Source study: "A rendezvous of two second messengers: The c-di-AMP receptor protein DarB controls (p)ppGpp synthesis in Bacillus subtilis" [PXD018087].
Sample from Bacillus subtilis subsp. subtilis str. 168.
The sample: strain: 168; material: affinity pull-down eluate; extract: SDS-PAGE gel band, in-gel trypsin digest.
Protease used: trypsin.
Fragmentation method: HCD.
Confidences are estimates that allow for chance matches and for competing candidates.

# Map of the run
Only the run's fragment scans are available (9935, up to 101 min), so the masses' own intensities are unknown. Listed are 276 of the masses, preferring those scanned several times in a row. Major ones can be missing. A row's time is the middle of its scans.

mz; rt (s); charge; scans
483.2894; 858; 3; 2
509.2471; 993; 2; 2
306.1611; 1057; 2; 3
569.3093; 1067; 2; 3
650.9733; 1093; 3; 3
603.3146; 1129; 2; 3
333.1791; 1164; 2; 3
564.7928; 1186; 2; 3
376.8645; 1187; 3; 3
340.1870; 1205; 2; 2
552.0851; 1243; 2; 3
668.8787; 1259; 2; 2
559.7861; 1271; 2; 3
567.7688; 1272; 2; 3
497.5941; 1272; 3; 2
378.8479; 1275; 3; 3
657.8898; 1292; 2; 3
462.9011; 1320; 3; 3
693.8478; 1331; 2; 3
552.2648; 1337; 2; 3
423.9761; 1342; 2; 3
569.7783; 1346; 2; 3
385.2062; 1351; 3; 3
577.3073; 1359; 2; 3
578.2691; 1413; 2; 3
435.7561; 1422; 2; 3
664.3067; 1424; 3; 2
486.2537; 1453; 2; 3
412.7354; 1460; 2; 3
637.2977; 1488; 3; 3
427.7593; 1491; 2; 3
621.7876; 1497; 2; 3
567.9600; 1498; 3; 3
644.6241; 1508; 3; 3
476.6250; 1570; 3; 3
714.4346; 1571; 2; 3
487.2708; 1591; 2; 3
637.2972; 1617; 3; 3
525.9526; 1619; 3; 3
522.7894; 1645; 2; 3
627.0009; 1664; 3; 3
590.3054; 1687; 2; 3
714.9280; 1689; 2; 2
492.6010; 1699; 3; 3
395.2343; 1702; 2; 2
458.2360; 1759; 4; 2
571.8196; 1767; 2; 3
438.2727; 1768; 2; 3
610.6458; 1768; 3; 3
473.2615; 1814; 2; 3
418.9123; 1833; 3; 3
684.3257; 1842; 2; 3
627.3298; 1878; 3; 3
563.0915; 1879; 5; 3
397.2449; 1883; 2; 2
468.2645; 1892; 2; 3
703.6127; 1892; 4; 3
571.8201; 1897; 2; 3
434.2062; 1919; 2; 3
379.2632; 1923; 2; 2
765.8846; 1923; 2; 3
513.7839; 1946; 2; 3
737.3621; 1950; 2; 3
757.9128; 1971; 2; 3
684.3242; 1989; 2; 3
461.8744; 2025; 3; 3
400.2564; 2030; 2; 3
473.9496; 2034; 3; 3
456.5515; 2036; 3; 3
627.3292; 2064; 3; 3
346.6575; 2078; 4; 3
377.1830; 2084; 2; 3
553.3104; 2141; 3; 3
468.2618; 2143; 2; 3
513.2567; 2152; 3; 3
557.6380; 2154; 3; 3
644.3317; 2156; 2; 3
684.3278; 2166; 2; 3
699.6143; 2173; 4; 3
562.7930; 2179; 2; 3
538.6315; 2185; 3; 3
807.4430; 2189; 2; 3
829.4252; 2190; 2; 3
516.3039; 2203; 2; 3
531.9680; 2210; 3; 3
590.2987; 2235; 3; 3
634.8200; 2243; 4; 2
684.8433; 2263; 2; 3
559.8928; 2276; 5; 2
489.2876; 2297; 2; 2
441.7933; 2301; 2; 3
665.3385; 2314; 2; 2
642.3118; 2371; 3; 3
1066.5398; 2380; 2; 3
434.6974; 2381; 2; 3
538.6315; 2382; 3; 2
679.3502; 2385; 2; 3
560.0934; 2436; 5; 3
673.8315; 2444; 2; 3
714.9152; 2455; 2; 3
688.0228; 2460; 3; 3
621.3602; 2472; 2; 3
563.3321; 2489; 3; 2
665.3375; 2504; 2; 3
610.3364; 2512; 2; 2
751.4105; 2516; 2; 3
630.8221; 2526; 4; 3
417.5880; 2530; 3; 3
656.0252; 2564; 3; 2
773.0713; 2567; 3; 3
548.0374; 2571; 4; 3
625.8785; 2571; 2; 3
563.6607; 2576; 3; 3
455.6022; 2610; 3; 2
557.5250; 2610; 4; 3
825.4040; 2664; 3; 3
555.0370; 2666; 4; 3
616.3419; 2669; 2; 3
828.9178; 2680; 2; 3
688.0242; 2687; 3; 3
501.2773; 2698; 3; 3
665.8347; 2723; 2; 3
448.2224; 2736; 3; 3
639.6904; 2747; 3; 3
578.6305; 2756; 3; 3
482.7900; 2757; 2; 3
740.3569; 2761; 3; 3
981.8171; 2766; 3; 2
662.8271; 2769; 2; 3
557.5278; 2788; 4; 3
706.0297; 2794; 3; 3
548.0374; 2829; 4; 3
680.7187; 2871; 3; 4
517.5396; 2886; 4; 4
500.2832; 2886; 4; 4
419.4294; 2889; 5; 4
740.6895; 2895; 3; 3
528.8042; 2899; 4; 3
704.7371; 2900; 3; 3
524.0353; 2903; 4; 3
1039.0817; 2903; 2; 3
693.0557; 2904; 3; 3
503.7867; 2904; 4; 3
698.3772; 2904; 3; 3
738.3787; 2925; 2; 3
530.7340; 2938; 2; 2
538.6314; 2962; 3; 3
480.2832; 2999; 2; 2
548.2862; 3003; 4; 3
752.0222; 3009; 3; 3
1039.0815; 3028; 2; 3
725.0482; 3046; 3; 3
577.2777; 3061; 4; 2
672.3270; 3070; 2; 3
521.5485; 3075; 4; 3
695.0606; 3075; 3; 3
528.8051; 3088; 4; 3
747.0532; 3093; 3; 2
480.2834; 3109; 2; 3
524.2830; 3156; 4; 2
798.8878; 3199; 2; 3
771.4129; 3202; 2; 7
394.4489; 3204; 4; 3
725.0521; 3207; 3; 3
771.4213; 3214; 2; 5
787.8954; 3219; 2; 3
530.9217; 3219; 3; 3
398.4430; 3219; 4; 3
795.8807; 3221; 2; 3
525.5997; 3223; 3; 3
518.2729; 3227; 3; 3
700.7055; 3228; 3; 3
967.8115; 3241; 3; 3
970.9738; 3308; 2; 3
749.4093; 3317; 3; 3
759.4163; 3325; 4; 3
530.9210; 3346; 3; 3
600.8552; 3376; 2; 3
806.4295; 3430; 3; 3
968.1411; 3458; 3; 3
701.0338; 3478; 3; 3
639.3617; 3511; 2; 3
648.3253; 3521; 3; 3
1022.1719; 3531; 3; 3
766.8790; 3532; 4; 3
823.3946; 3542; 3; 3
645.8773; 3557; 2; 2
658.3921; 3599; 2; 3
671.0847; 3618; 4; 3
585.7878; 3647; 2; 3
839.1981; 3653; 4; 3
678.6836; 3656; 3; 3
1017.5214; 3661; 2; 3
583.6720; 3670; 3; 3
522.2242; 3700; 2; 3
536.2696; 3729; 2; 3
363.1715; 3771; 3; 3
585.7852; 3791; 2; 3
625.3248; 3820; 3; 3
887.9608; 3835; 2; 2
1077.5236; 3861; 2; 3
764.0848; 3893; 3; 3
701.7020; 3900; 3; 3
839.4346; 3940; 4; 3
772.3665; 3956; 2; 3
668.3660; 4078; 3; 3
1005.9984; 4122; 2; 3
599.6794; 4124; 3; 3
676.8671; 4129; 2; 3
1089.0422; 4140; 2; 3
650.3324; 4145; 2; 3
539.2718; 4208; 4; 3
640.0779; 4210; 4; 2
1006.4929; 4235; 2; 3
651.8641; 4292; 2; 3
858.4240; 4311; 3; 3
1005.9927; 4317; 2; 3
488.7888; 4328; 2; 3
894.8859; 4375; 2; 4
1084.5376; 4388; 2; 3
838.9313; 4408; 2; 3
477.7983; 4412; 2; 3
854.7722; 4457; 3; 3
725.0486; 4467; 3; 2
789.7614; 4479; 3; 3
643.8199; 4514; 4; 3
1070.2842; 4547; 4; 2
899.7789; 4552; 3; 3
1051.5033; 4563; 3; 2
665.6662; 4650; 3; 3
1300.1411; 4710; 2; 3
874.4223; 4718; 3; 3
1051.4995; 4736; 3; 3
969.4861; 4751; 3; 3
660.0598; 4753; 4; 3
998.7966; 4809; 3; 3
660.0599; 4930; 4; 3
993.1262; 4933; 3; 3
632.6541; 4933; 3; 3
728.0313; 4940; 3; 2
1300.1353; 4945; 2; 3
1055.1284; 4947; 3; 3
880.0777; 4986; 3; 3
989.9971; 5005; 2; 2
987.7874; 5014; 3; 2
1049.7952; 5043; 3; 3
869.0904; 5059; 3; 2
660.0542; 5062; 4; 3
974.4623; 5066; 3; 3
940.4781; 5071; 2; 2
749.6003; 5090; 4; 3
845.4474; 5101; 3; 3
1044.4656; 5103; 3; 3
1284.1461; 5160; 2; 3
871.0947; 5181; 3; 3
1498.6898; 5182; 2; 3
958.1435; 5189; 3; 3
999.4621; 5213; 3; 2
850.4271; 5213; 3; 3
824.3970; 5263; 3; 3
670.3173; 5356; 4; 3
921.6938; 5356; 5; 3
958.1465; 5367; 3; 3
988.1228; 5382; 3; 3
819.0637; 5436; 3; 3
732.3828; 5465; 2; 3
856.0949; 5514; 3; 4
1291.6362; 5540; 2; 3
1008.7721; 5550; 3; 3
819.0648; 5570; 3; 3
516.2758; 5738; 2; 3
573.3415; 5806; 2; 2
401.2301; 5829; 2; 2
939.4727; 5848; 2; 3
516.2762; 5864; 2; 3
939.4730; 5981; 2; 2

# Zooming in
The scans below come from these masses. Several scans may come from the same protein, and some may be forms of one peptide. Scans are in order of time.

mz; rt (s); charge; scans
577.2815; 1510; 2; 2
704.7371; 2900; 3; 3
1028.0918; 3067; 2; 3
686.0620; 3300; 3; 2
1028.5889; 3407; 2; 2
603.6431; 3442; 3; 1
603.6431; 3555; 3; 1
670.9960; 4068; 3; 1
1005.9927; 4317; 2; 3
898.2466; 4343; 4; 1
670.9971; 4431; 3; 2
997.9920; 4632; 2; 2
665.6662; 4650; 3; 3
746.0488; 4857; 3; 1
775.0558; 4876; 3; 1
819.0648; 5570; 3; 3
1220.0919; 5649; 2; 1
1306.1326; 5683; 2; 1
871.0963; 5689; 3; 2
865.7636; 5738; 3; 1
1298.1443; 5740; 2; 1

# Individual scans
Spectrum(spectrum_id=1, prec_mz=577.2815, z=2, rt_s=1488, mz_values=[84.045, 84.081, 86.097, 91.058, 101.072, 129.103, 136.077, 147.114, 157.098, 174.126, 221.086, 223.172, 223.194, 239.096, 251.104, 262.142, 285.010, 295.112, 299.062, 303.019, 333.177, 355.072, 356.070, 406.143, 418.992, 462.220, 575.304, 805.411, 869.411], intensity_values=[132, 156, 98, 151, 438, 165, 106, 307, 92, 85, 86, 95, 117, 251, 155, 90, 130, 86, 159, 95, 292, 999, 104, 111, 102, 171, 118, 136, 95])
Hits:
#1 VGQFM(ox)IEADK - very high
Source protein: Cyclic di-AMP receptor B (darB, O31698)
Labelled peaks: 84.045 [immonium E-H2O], 84.081 [immonium K-NH3], 86.097 [immonium L/I], 101.072 [immonium Q], 129.103 [a2], 147.114 [y1], 157.098 [b2], 262.142 [y2], 333.177 [y3], 462.220 [y4], 575.304 [y5], 805.411 [y7-CH4SO], 869.411 [y7]

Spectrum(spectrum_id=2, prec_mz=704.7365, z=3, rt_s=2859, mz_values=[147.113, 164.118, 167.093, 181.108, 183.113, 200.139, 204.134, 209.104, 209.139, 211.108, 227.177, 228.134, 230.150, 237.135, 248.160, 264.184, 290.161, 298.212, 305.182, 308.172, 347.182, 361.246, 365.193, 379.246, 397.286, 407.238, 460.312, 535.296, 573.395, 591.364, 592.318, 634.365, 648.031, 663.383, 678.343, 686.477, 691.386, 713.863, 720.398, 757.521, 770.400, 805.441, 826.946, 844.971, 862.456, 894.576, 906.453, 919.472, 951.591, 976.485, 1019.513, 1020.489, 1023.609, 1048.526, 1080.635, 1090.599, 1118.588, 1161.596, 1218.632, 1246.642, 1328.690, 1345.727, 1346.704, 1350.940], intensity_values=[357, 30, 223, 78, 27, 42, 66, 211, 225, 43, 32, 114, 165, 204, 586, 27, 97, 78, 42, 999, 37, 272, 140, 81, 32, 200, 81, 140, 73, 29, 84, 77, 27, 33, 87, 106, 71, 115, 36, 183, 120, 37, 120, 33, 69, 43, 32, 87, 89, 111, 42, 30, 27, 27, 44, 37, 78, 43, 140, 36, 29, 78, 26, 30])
Hits:
#1 VAHVQVGNNLEH(cam)ALLVLTK - moderate
Source protein: Cyclic di-AMP receptor B (darB, O31698), if the peptide is right
Labelled peaks: 147.113 [y1], 181.108 [internal-AH-CO], 200.139 [internal-VQ-CO], 209.104 [internal-AH], 209.139 [internal-HV-CO], 227.177 [internal-LL], 228.134 [internal-VQ], 230.150 [y2-H2O], 237.135 [internal-HV], 248.160 [y2], 290.161 [b3-H2O], 298.212 [internal-ALL], 308.172 [b3], 361.246 [y3], 365.193 [internal-HVQ], 379.246 [a4], 407.238 [b4], 460.312 [y4], 535.296 [b5], 573.395 [y5], 634.365 [b6], 648.031 [y17 3+], 678.343 [b12 2+], 686.477 [y6], 691.386 [b7], 713.863 [b13 2+], 757.521 [y7], 770.400 [b14 2+], 805.441 [b8], 826.946 [b15 2+], 844.971 [y15-NH3 2+], 919.472 [b9], 951.591 [y8], 1080.635 [y9], 1161.596 [b11]

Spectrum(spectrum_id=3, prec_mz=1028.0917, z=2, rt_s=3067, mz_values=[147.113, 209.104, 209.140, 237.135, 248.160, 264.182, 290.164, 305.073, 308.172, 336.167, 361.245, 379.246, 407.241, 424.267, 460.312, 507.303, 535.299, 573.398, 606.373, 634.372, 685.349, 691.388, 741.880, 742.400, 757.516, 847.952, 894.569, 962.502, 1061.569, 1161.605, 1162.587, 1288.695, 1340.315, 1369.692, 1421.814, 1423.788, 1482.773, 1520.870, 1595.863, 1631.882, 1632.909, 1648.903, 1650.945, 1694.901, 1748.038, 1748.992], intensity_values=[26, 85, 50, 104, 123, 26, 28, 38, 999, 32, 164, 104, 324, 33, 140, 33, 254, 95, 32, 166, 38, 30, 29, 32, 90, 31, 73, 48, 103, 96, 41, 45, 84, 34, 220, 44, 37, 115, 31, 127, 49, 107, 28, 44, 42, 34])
Hits:
#1 VAHVQVGNNLEHALLVLTK - very high
Source protein: Cyclic di-AMP receptor B (darB, O31698)
Labelled peaks: 147.113 [y1], 209.104 [internal-AH], 209.140 [internal-HV-CO], 237.135 [internal-HV], 248.160 [y2], 290.164 [b3-H2O], 308.172 [b3], 361.245 [y3], 379.246 [a4], 407.241 [b4], 460.312 [y4], 507.303 [a5], 535.299 [b5], 573.398 [y5], 606.373 [a6], 634.372 [b6], 685.349 [b13 2+], 691.388 [b7], 741.880 [b14 2+], 757.516 [y7], 894.569 [y8], 1161.605 [b11], 1369.692 [b13], 1421.814 [y13], 1482.773 [b14], 1520.870 [y14], 1595.863 [b15], 1631.882 [y15-NH3], 1694.901 [b16], 1748.038 [y16]

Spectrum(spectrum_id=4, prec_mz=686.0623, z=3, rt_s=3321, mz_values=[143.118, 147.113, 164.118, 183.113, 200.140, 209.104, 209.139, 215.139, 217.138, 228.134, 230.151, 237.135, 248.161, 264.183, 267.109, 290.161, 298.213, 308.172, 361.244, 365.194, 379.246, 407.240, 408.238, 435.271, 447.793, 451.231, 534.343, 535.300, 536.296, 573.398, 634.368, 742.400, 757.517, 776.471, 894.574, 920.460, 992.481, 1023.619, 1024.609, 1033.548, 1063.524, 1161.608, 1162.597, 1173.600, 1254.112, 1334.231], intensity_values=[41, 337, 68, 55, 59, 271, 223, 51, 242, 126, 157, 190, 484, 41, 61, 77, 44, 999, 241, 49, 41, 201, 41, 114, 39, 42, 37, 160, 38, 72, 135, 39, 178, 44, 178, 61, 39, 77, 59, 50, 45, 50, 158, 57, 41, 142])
Hits:
#1 VAHVQVGNN(deam)LEHALLVLTK - low
#2 VAHVQVGN(deam)NLEHALLVLTK - low
#3 VAHVQVGNNLEHALLVLTK picked at isotope +1 - very low
Source protein: Cyclic di-AMP receptor B (darB, O31698)
Labelled peaks (best match): 143.118 [a2], 147.113 [y1], 200.140 [internal-VQ-CO], 209.104 [internal-AH], 209.139 [internal-HV-CO], 215.139 [internal-LT], 228.134 [internal-VQ], 230.151 [y2-H2O], 237.135 [internal-HV], 248.161 [y2], 267.109 [internal-EH], 290.161 [b3-H2O], 298.213 [internal-ALL], 308.172 [b3], 361.244 [y3], 365.194 [internal-HVQ], 379.246 [a4], 407.240 [b4], 435.271 [internal-HALL], 447.793 [y8 2+], 451.231 [internal-LEHA], 535.300 [b5], 573.398 [y5], 634.368 [b6], 757.517 [y7], 894.574 [y8], 920.460 [b9], 1023.619 [y9], 1033.548 [b10], 1162.597 [b11]

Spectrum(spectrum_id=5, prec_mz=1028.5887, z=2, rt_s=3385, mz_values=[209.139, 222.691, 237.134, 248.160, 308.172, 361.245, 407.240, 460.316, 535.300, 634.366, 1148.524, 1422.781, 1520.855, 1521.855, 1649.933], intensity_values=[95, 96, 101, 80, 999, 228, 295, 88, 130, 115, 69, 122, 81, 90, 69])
Hits:
#1 VAHVQVGN(deam)NLEHALLVLTK - low
#2 VAHVQVGNN(deam)LEHALLVLTK - very low
#3 VAHVQVGNNLEHALLVLTK picked at isotope +1 - very low
Source protein: Cyclic di-AMP receptor B (darB, O31698)
Labelled peaks (best match): 209.139 [internal-HV-CO], 237.134 [internal-HV], 248.160 [y2], 308.172 [b3], 361.245 [y3], 407.240 [b4], 460.316 [y4], 535.300 [b5], 634.366 [b6], 1422.781 [y13], 1521.855 [y14], 1649.933 [y15]

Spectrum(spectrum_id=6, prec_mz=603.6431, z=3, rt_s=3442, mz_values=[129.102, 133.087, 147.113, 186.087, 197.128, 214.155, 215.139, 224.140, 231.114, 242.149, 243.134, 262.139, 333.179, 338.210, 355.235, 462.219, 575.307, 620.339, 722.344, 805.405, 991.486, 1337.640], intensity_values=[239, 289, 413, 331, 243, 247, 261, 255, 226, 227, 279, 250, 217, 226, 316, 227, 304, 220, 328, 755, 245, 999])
Relative to scan 1, the neutral mass is about 655.36 Da heavier. Recurring here: scan 1's y1, y2, y3, y4 and y5.
Hits:
#1 QLLEATVGQFM(ox)IEADK - very high
Source protein: Cyclic di-AMP receptor B (darB, O31698)
Labelled peaks: 129.102 [y1-H2O], 147.113 [y1], 186.087 [internal-GQ], 214.155 [a2], 215.139 [internal-LE-CO], 224.140 [b2-H2O], 242.149 [b2], 243.134 [internal-LE], 262.139 [y2], 333.179 [y3], 338.210 [b3-NH3], 355.235 [b3], 462.219 [y4], 575.307 [y5], 722.344 [y6], 805.405 [y7-CH4SO]

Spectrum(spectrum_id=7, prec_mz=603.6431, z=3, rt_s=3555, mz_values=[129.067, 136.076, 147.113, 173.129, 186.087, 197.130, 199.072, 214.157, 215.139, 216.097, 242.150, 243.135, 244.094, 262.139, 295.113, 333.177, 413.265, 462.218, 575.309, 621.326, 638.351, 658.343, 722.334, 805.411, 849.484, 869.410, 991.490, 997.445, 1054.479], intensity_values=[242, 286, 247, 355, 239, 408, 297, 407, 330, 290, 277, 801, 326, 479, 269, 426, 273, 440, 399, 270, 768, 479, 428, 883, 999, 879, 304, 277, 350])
Same precursor as scan 6, but 2 min later. Shared peaks include scan 6's b2, y1, y2, y3, y4, y5 and y6.
Hits:
#1 QLLEATVGQFM(ox)IEADK - very high
Source protein: Cyclic di-AMP receptor B (darB, O31698)
Labelled peaks: 147.113 [y1], 186.087 [internal-GQ], 214.157 [a2], 215.139 [internal-LE-CO], 242.150 [b2], 243.135 [internal-LE], 262.139 [y2], 295.113 [internal-FM(ox)], 333.177 [y3], 462.218 [y4], 575.309 [y5], 638.351 [b6-H2O], 658.343 [y6-CH4SO], 722.334 [y6], 805.411 [y7-CH4SO], 869.410 [y7], 1054.479 [y9]

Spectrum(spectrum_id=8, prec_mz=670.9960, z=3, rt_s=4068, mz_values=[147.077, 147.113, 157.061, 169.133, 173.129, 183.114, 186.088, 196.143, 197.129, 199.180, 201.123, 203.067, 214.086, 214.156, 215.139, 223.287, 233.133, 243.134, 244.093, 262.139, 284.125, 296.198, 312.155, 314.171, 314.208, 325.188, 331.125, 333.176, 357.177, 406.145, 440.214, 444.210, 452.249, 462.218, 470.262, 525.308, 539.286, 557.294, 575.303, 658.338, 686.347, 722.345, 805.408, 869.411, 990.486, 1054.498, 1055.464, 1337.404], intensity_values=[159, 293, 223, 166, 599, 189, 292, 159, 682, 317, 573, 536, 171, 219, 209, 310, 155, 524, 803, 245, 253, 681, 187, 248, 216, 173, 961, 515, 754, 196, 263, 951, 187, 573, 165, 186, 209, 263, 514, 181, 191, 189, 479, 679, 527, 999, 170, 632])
Compared with scan 6, this peptide measures about 202.06 Da heavier. Shared peaks include that scan's y1, y2, y3, y4, y5 and y6. Shifted by that mass: scan 6's b2 to 444.210 (b4 here), b3 to 557.294 (b5 here).
Hits:
#1 SDQLLEATVGQFM(ox)IEADK - very high
Source protein: Cyclic di-AMP receptor B (darB, O31698)
Labelled peaks: 147.113 [y1], 203.067 [b2], 262.139 [y2], 314.171 [internal-LEA], 331.125 [b3], 333.176 [y3], 357.177 [internal-DQL], 444.210 [b4], 462.218 [y4], 470.262 [internal-DQLL], 539.286 [b5-H2O], 557.294 [b5], 575.303 [y5], 658.338 [a6], 686.347 [b6], 722.345 [y6], 805.408 [y7-CH4SO], 869.411 [y7], 990.486 [y9-CH4SO], 1054.498 [y9]

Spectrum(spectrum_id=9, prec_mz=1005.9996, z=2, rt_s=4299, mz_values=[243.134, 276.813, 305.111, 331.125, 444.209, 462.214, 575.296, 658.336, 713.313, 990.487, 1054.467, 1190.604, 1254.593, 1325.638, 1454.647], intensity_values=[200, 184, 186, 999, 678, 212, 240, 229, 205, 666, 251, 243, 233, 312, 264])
The same neutral mass as scan 8, at another charge, but 4 min later. Shared peaks include scan 8's b3, b4, y4 and y5.
Hits:
#1 SDQLLEATVGQFM(ox)IEADK - high
Source protein: Cyclic di-AMP receptor B (darB, O31698)
Labelled peaks: 243.134 [internal-LE], 331.125 [b3], 444.209 [b4], 462.214 [y4], 575.296 [y5], 658.336 [y6-CH4SO], 990.487 [y9-CH4SO], 1054.467 [y9], 1254.593 [y11], 1325.638 [y12], 1454.647 [y13]

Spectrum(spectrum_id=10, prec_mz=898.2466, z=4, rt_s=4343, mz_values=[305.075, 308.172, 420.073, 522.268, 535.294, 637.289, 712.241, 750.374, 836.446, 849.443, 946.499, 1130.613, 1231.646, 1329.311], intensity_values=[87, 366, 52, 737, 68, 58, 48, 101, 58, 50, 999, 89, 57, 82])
Hits:
#1 VAHVQVGNNLEHALLVLTKTGYTAIPVLDPSYR picked at isotope +1 - moderate
#2 VAHVQVGN(deam)NLEHALLVLTKTGYTAIPVLDPSYR - very low
The extra dalton could be deamidation or an isotope peak.
Source protein: Cyclic di-AMP receptor B (darB, O31698)
Labelled peaks (best match): 308.172 [b3], 522.268 [y4], 535.294 [b5], 637.289 [y5], 750.374 [y6], 849.443 [y7], 946.499 [y8], 1130.613 [y10], 1231.646 [y11]

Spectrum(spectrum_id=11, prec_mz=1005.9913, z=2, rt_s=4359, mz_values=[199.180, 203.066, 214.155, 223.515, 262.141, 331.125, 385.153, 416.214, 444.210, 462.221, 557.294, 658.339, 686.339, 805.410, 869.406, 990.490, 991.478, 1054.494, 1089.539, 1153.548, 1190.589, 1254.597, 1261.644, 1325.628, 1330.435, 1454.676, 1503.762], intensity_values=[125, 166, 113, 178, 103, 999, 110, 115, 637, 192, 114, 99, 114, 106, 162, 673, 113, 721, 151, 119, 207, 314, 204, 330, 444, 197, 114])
The same neutral mass as scan 8, in a different charge state, but 5 min later. The peaks in common include that scan's b3, b4, b5, b6, y2, y4, y7 and y9.
Hits:
#1 SDQLLEATVGQFM(ox)IEADK - very high
Source protein: Cyclic di-AMP receptor B (darB, O31698)
Labelled peaks: 203.066 [b2], 262.141 [y2], 331.125 [b3], 416.214 [a4], 444.210 [b4], 462.221 [y4], 557.294 [b5], 658.339 [a6], 686.339 [b6], 805.410 [y7-CH4SO], 869.406 [y7], 990.490 [y9-CH4SO], 1054.494 [y9], 1153.548 [y10], 1254.597 [y11], 1261.644 [y12-CH4SO], 1325.628 [y12], 1454.676 [y13], 1503.762 [y14-CH4SO]

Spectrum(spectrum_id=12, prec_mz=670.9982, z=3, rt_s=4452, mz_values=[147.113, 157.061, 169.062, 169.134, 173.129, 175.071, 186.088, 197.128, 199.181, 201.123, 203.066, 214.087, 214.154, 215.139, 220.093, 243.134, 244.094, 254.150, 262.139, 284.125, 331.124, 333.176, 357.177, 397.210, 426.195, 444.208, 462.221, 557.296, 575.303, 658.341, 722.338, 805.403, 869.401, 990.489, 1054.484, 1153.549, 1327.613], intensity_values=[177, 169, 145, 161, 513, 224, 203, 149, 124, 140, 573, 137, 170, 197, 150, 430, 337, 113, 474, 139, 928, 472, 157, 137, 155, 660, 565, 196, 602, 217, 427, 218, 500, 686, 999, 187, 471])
Same neutral mass as scan 11, in a different charge state, but 2 min later. The peaks in common include that scan's b3, b4, b5, y2, y4, y7, y9 and y10.
Hits:
#1 SDQLLEATVGQFM(ox)IEADK - very high
Source protein: Cyclic di-AMP receptor B (darB, O31698)
Labelled peaks: 147.113 [y1], 173.129 [internal-TV-CO], 175.071 [a2], 186.088 [internal-GQ], 201.123 [internal-TV], 203.066 [b2], 215.139 [internal-LE-CO], 243.134 [internal-LE], 244.094 [internal-DQ], 262.139 [y2], 331.124 [b3], 333.176 [y3], 357.177 [internal-DQL], 426.195 [b4-H2O], 444.208 [b4], 462.221 [y4], 557.296 [b5], 575.303 [y5], 658.341 [y6-CH4SO], 722.338 [y6], 805.403 [y7-CH4SO], 869.401 [y7], 990.489 [y9-CH4SO], 1054.484 [y9], 1153.549 [y10]

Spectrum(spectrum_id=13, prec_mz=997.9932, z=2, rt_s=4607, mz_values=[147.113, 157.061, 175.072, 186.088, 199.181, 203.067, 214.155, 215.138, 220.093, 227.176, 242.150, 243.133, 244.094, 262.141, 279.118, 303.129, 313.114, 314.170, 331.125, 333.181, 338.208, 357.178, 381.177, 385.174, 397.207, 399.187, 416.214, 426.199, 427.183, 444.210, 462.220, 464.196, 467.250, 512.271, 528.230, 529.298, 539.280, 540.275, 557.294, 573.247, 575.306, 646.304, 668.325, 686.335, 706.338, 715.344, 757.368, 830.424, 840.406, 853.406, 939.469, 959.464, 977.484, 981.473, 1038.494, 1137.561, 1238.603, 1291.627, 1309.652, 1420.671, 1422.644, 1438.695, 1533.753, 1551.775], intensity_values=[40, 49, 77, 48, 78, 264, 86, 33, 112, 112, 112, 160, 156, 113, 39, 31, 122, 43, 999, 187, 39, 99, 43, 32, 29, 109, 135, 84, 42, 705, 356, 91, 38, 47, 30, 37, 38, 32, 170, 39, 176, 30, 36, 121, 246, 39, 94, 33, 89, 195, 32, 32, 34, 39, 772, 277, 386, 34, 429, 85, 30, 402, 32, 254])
Against scan 8, the neutral mass is about 15.99 Da lighter. Shared peaks include scan 8's b4, b5, b6, y1, y2, y3, y4 and y5. Moved by the same mass: that scan's y6 to 706.338, y7 to 853.406, y9 to 1038.494.
Hits:
#1 SDQLLEATVGQFMIEADK - very high
Source protein: Cyclic di-AMP receptor B (darB, O31698)
Labelled peaks: 147.113 [y1], 175.072 [a2], 186.088 [internal-GQ], 199.181 [internal-LL-CO], 203.067 [b2], 214.155 [internal-QL-CO], 215.138 [internal-LE-CO], 227.176 [internal-LL], 242.150 [internal-QL], 243.133 [internal-LE], 244.094 [internal-DQ], 262.141 [y2], 279.118 [internal-FM], 303.129 [a3], 313.114 [b3-H2O], 314.170 [internal-LEA], 331.125 [b3], 333.181 [y3], 357.178 [internal-DQL], 416.214 [a4], 426.199 [b4-H2O], 427.183 [b4-NH3], 444.210 [b4], 462.220 [y4], 464.196 [internal-GQFM], 529.298 [a5], 539.280 [b5-H2O], 540.275 [b5-NH3], 557.294 [b5], 575.306 [y5], 668.325 [b6-H2O], 686.335 [b6], 706.338 [y6], 757.368 [b7], 840.406 [b8-H2O], 853.406 [y7], 939.469 [b9-H2O], 981.473 [y8], 1038.494 [y9], 1137.561 [y10], 1238.603 [y11], 1291.627 [y12-H2O], 1309.652 [y12], 1420.671 [b13], 1438.695 [y13], 1533.753 [b14], 1551.775 [y14]

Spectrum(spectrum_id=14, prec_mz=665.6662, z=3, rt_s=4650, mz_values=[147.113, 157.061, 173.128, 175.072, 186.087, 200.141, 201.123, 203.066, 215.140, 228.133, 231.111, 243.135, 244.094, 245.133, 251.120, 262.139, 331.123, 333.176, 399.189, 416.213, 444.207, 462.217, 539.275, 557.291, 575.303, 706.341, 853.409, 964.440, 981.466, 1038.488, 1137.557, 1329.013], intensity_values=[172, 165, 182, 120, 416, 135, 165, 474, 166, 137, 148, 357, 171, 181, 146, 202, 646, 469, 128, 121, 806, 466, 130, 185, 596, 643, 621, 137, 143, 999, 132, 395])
The same neutral mass as scan 13, at another charge. The peaks in common include scan 13's y3, y4, y5, y6, y7, y8, y9 and y10.
Hits:
#1 SDQLLEATVGQFMIEADK - very high
Source protein: Cyclic di-AMP receptor B (darB, O31698)
Labelled peaks: 147.113 [y1], 173.128 [internal-TV-CO], 175.072 [a2], 186.087 [internal-GQ], 201.123 [internal-TV], 203.066 [b2], 215.140 [internal-LE-CO], 243.135 [internal-LE], 244.094 [internal-DQ], 245.133 [internal-MI], 262.139 [y2], 331.123 [b3], 333.176 [y3], 416.213 [a4], 444.207 [b4], 462.217 [y4], 539.275 [b5-H2O], 557.291 [b5], 575.303 [y5], 706.341 [y6], 853.409 [y7], 964.440 [y8-NH3], 981.466 [y8], 1038.488 [y9], 1137.557 [y10]

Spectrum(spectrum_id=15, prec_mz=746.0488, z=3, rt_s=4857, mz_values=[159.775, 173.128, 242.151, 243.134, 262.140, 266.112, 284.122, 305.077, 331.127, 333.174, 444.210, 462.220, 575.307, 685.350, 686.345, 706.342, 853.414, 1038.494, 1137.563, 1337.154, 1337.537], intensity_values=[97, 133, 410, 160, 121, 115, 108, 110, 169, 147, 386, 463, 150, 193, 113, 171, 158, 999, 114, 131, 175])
Compared with scan 14, the neutral mass is about 241.15 Da heavier. Shared peaks include that scan's y2, y3, y4, y5, y6, y7, y9 and y10. Shifted by that mass: that scan's b2 to 444.210 (b4 here), b4 to 685.350 (b6 here).
Hits:
#1 LQSDQLLEATVGQFMIEADK - very high
Source protein: Cyclic di-AMP receptor B (darB, O31698)
Labelled peaks: 242.151 [b2], 243.134 [internal-LE], 262.140 [y2], 331.127 [internal-QSD], 333.174 [y3], 444.210 [b4], 462.220 [y4], 575.307 [y5], 685.350 [b6], 706.342 [y6], 853.414 [y7], 1038.494 [y9], 1137.563 [y10]

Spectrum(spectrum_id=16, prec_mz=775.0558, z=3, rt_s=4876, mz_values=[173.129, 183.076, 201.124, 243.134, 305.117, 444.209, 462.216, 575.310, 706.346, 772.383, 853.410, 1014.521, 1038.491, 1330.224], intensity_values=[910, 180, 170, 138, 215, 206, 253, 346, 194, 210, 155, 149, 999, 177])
Compared with scan 15, this peptide measures about 87.02 Da heavier. Recurring here: scan 15's y4, y5, y6, y7 and y9. Shifted by that mass: that scan's b6 to 772.383 (b7 here).
Hits:
#1 SLQSDQLLEATVGQFMIEADK - high
Source protein: Cyclic di-AMP receptor B (darB, O31698)
Labelled peaks: 173.129 [a2], 201.124 [b2], 243.134 [internal-LE], 444.209 [y4-H2O], 462.216 [y4], 575.310 [y5], 706.346 [y6], 772.383 [b7], 853.410 [y7], 1014.521 [b9], 1038.491 [y9]

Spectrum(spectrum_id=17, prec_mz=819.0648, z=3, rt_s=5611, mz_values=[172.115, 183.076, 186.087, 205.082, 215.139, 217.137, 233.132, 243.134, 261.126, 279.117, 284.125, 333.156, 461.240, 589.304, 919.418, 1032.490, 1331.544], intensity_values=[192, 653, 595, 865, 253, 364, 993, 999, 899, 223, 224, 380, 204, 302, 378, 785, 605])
Hits:
#1 M(ox)ISLQSDQLLEATVGQFMIEAD - high
Source protein: Cyclic di-AMP receptor B (darB, O31698)
Labelled peaks: 186.087 [internal-GQ], 205.082 [y2], 215.139 [internal-LE-CO], 233.132 [a2], 243.134 [internal-LE], 261.126 [b2], 279.117 [internal-FM], 333.156 [internal-GQF], 461.240 [b4], 589.304 [b5], 919.418 [b8], 1032.490 [b9]

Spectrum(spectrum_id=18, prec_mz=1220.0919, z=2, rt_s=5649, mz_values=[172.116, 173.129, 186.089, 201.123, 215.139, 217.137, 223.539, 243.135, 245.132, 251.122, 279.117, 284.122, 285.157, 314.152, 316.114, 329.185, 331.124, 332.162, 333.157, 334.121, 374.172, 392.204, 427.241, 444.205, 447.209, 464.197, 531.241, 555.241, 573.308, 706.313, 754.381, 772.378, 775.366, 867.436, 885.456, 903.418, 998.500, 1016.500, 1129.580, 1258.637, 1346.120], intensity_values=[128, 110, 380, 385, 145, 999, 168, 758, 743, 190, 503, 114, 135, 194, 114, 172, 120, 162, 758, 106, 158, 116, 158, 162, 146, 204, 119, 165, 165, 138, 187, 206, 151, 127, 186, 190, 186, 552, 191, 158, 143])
Against scan 17, this peptide measures about 16.00 Da lighter. Moved by the same mass: that scan's b5 to 573.308, b8 to 903.418, b9 to 1016.500.
Hits:
#1 MISLQSDQLLEATVGQFMIEAD - high
Source protein: Cyclic di-AMP receptor B (darB, O31698)
Labelled peaks: 173.129 [internal-IS-CO], 186.089 [internal-GQ], 201.123 [internal-IS], 215.139 [internal-LE-CO], 217.137 [a2], 243.135 [internal-LE], 245.132 [b2], 251.122 [internal-FM-CO], 279.117 [internal-FM], 285.157 [internal-VGQ], 314.152 [b3-H2O], 316.114 [y3-H2O], 331.124 [internal-QSD], 332.162 [b3], 333.157 [internal-GQF], 334.121 [y3], 374.172 [internal-MIE], 427.241 [b4-H2O], 444.205 [internal-LQSD], 447.209 [y4], 464.197 [internal-GQFM], 573.308 [b5], 775.366 [b7], 903.418 [b8], 998.500 [b9-H2O], 1016.500 [b9], 1129.580 [b10], 1258.637 [b11]

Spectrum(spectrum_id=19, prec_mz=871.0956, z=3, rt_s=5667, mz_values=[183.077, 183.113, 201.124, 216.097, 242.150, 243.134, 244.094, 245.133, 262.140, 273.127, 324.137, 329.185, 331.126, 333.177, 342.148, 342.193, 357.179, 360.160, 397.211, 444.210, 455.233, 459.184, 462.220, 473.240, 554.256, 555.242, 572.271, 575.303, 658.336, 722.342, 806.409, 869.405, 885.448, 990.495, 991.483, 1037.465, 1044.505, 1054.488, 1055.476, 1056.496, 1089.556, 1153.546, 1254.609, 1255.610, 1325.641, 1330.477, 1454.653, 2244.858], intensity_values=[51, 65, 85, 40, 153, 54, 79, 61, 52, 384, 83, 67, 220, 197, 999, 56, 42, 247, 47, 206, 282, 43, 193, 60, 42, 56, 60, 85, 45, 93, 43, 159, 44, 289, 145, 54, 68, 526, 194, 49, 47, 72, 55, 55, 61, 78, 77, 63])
Compared with scan 9, the neutral mass is about 600.28 Da heavier. The peaks in common include that scan's y4, y5, y9, y11 and y12. Moved by the same mass: scan 9's b4 to 1044.505 (b9 here).
Hits:
#1 (fo)-MISLQSDQLLEATVGQFM(ox)IEADK - high
Source protein: Cyclic di-AMP receptor B (darB, O31698)
Labelled peaks: 183.113 [internal-IS-H2O], 201.124 [internal-IS], 216.097 [internal-QS], 242.150 [internal-LQ], 243.134 [internal-LE], 244.094 [internal-DQ], 245.133 [a2], 262.140 [y2], 273.127 [b2], 329.185 [internal-SLQ], 331.126 [internal-QSD], 333.177 [y3], 342.148 [b3-H2O], 357.179 [internal-DQL], 360.160 [b3], 444.210 [y4-H2O], 455.233 [b4-H2O], 459.184 [internal-QSDQ], 462.220 [y4], 473.240 [b4], 575.303 [y5], 658.336 [y6-CH4SO], 722.342 [y6], 869.405 [y7], 990.495 [y9-CH4SO], 1037.465 [y9-NH3], 1044.505 [b9], 1054.488 [y9], 1089.556 [y10-CH4SO], 1153.546 [y10], 1254.609 [y11], 1255.610 [y11 13C], 1325.641 [y12]

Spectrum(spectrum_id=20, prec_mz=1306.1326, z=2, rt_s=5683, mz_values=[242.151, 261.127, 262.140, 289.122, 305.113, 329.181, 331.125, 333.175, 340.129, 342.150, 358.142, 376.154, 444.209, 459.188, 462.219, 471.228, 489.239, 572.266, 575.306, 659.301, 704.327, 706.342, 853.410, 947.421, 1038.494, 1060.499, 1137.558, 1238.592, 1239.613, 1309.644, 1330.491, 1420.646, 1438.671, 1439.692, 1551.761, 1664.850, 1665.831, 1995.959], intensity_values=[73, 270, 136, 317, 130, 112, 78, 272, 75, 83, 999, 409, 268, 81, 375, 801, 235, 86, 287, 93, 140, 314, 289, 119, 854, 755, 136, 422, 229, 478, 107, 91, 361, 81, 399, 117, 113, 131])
The same neutral mass as scan 19, in a different charge state and at about the same time. A modification may sit on another residue here, which would move the fragments between the two sites. The peaks in common include scan 19's y2, y3, y4 and y5.
Hits:
#1 (fo)-M(ox)ISLQSDQLLEATVGQFMIEADK - moderate
#2 M(ox)IS(fo)LQSDQLLEATVGQFMIEADK - very low
The fragments leave the site open.
Source protein: Cyclic di-AMP receptor B (darB, O31698)
Labelled peaks (best match): 242.151 [internal-LQ], 261.127 [a2], 262.140 [y2], 289.122 [b2], 329.181 [internal-SLQ], 331.125 [internal-QSD], 333.175 [y3], 358.142 [b3-H2O], 376.154 [b3], 444.209 [y4-H2O], 462.219 [y4], 471.228 [b4-H2O], 489.239 [b4], 575.306 [y5], 704.327 [b6], 706.342 [y6], 853.410 [y7], 947.421 [b8], 1038.494 [y9], 1060.499 [b9], 1137.558 [y10], 1238.592 [y11], 1309.644 [y12], 1438.671 [y13], 1551.761 [y14], 1664.850 [y15]

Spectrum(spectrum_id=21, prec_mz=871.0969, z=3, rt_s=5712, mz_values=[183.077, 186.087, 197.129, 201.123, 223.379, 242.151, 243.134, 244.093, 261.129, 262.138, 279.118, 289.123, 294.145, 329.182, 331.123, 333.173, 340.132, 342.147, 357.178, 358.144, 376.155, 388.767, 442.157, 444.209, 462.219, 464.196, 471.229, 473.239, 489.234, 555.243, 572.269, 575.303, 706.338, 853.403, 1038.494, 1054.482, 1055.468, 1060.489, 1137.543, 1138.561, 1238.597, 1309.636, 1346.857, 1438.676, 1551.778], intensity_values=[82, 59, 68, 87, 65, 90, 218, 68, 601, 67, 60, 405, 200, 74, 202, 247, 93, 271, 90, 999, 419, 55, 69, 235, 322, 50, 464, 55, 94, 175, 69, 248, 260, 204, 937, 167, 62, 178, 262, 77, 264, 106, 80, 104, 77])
Same precursor as scan 19. A modification may sit on another residue here, which would move the fragments between the two sites. The peaks in common include that scan's y2, y3, y4 and y5.
Hits:
#1 (fo)-M(ox)ISLQSDQLLEATVGQFMIEADK - moderate
#2 M(ox)IS(fo)LQSDQLLEATVGQFMIEADK - very low
The fragments leave the site open.
Source protein: Cyclic di-AMP receptor B (darB, O31698)
Labelled peaks (best match): 186.087 [internal-GQ], 201.123 [internal-IS], 243.134 [internal-LE], 244.093 [internal-DQ], 261.129 [a2], 262.138 [y2], 289.123 [b2], 329.182 [internal-SLQ], 331.123 [internal-QSD], 333.173 [y3], 358.144 [b3-H2O], 376.155 [b3], 444.209 [y4-H2O], 462.219 [y4], 464.196 [internal-GQFM], 471.229 [b4-H2O], 489.234 [b4], 575.303 [y5], 706.338 [y6], 853.403 [y7], 1038.494 [y9], 1060.489 [b9], 1137.543 [y10], 1238.597 [y11], 1309.636 [y12], 1438.676 [y13], 1551.778 [y14]

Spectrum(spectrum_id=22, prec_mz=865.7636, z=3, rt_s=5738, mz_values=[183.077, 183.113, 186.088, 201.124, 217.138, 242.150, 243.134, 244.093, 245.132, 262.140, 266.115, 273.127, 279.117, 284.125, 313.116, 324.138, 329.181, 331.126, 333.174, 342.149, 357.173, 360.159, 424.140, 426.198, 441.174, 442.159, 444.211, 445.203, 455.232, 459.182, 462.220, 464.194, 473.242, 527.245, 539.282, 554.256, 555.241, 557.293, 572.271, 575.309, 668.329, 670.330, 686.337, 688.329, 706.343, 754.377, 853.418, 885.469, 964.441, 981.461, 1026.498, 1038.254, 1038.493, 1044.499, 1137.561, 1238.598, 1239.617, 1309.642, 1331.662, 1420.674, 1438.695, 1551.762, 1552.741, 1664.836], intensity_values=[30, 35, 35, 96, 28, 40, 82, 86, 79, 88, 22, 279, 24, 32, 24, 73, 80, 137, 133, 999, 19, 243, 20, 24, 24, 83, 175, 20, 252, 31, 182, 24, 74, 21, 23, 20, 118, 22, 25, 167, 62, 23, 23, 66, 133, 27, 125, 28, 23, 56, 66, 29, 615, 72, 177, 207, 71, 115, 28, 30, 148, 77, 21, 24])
Against scan 19, this peptide measures about 16.00 Da lighter. The peaks in common include that scan's b2, b3, b4, b9, y2, y3, y4 and y5. Shifted by that mass: that scan's y6 to 706.343, y7 to 853.418, y9 to 1038.493, y10 to 1137.561, y11 to 1238.598.
Hits:
#1 (fo)-MISLQSDQLLEATVGQFMIEADK - moderate
#2 MIS(fo)LQSDQLLEATVGQFMIEADK - very low
The fragments leave the site open.
Source protein: Cyclic di-AMP receptor B (darB, O31698)
Labelled peaks (best match): 183.113 [internal-IS-H2O], 186.088 [internal-GQ], 201.124 [internal-IS], 242.150 [internal-LQ], 243.134 [internal-LE], 244.093 [internal-DQ], 245.132 [a2], 262.140 [y2], 273.127 [b2], 279.117 [internal-FM], 313.116 [internal-QSD-H2O], 329.181 [internal-SLQ], 331.126 [internal-QSD], 333.174 [y3], 342.149 [b3-H2O], 357.173 [internal-DQL], 360.159 [b3], 444.211 [y4-H2O], 455.232 [b4-H2O], 459.182 [internal-QSDQ], 462.220 [y4], 464.194 [internal-GQFM], 473.242 [b4], 557.293 [y5-H2O], 575.309 [y5], 670.330 [b6-H2O], 688.329 [b6], 706.343 [y6], 853.418 [y7], 964.441 [y8-NH3], 981.461 [y8], 1026.498 [b9-H2O], 1038.493 [y9], 1044.499 [b9], 1137.561 [y10], 1238.598 [y11], 1309.642 [y12], 1420.674 [y13-H2O], 1438.695 [y13], 1551.762 [y14], 1664.836 [y15]

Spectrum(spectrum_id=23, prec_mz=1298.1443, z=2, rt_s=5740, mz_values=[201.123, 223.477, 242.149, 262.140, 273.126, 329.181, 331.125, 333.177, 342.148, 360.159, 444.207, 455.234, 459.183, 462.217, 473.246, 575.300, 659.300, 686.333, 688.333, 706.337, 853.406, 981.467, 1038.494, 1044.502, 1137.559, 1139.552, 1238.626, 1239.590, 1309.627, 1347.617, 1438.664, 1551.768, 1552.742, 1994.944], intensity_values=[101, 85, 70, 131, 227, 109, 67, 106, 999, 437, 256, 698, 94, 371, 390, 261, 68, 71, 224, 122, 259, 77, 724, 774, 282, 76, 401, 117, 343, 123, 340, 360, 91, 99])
Against scan 19, the neutral mass is about 15.99 Da lighter. Shared peaks include scan 19's b2, b3, b4, b9, y2, y3, y4 and y5. Moved by the same mass: scan 19's y6 to 706.337, y7 to 853.406, y9 to 1038.494, y10 to 1137.559, y11 to 1238.626.
Hits:
#1 (fo)-MISLQSDQLLEATVGQFMIEADK - high
Source protein: Cyclic di-AMP receptor B (darB, O31698)
Labelled peaks: 201.123 [internal-IS], 242.149 [internal-LQ], 262.140 [y2], 273.126 [b2], 329.181 [internal-SLQ], 331.125 [internal-QSD], 333.177 [y3], 342.148 [b3-H2O], 360.159 [b3], 444.207 [y4-H2O], 455.234 [b4-H2O], 459.183 [internal-QSDQ], 462.217 [y4], 473.246 [b4], 575.300 [y5], 688.333 [b6], 706.337 [y6], 853.406 [y7], 981.467 [y8], 1038.494 [y9], 1044.502 [b9], 1137.559 [y10], 1238.626 [y11], 1309.627 [y12], 1438.664 [y13], 1551.768 [y14], 1994.944 [y18]

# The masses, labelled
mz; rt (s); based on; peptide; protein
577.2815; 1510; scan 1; VGQFM(ox)IEADK; darB
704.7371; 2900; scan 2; VAHVQVGNNLEH(cam)ALLVLTK (uncertain); darB, if the peptide is right
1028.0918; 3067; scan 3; VAHVQVGNNLEHALLVLTK; darB
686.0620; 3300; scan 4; VAHVQVGNN(deam)LEHALLVLTK (modification uncertain); darB
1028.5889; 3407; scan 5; VAHVQVGN(deam)NLEHALLVLTK (modification uncertain); darB
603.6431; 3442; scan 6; QLLEATVGQFM(ox)IEADK; darB
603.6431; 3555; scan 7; QLLEATVGQFM(ox)IEADK; darB
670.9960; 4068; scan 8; SDQLLEATVGQFM(ox)IEADK; darB
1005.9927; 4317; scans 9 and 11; SDQLLEATVGQFM(ox)IEADK; darB
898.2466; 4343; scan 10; VAHVQVGNNLEHALLVLTKTGYTAIPVLDPSYR picked at isotope +1 (uncertain); darB
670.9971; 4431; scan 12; SDQLLEATVGQFM(ox)IEADK; darB
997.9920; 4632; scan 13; SDQLLEATVGQFMIEADK; darB
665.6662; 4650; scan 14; SDQLLEATVGQFMIEADK; darB
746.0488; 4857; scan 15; LQSDQLLEATVGQFMIEADK; darB
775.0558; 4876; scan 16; SLQSDQLLEATVGQFMIEADK; darB
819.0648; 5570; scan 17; M(ox)ISLQSDQLLEATVGQFMIEAD; darB
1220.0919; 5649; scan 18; MISLQSDQLLEATVGQFMIEAD; darB
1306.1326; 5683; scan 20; (fo)-M(ox)ISLQSDQLLEATVGQFMIEADK (site uncertain); darB
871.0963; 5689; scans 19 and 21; (fo)-MISLQSDQLLEATVGQFM(ox)IEADK; darB
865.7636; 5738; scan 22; (fo)-MISLQSDQLLEATVGQFMIEADK (site uncertain); darB
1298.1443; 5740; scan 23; (fo)-MISLQSDQLLEATVGQFMIEADK; darB

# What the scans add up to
- Scans 1, 3, 4, 5, 6, 7, 8, 9, 10, 11, 12, 13, 14, 15, 16, 17, 18, 19, 20, 21, 22 and 23: 9 peptides of Cyclic di-AMP receptor B (darB, O31698). These scans cover residues 1-56 of its 147 residues. Scan 2 may belong here too.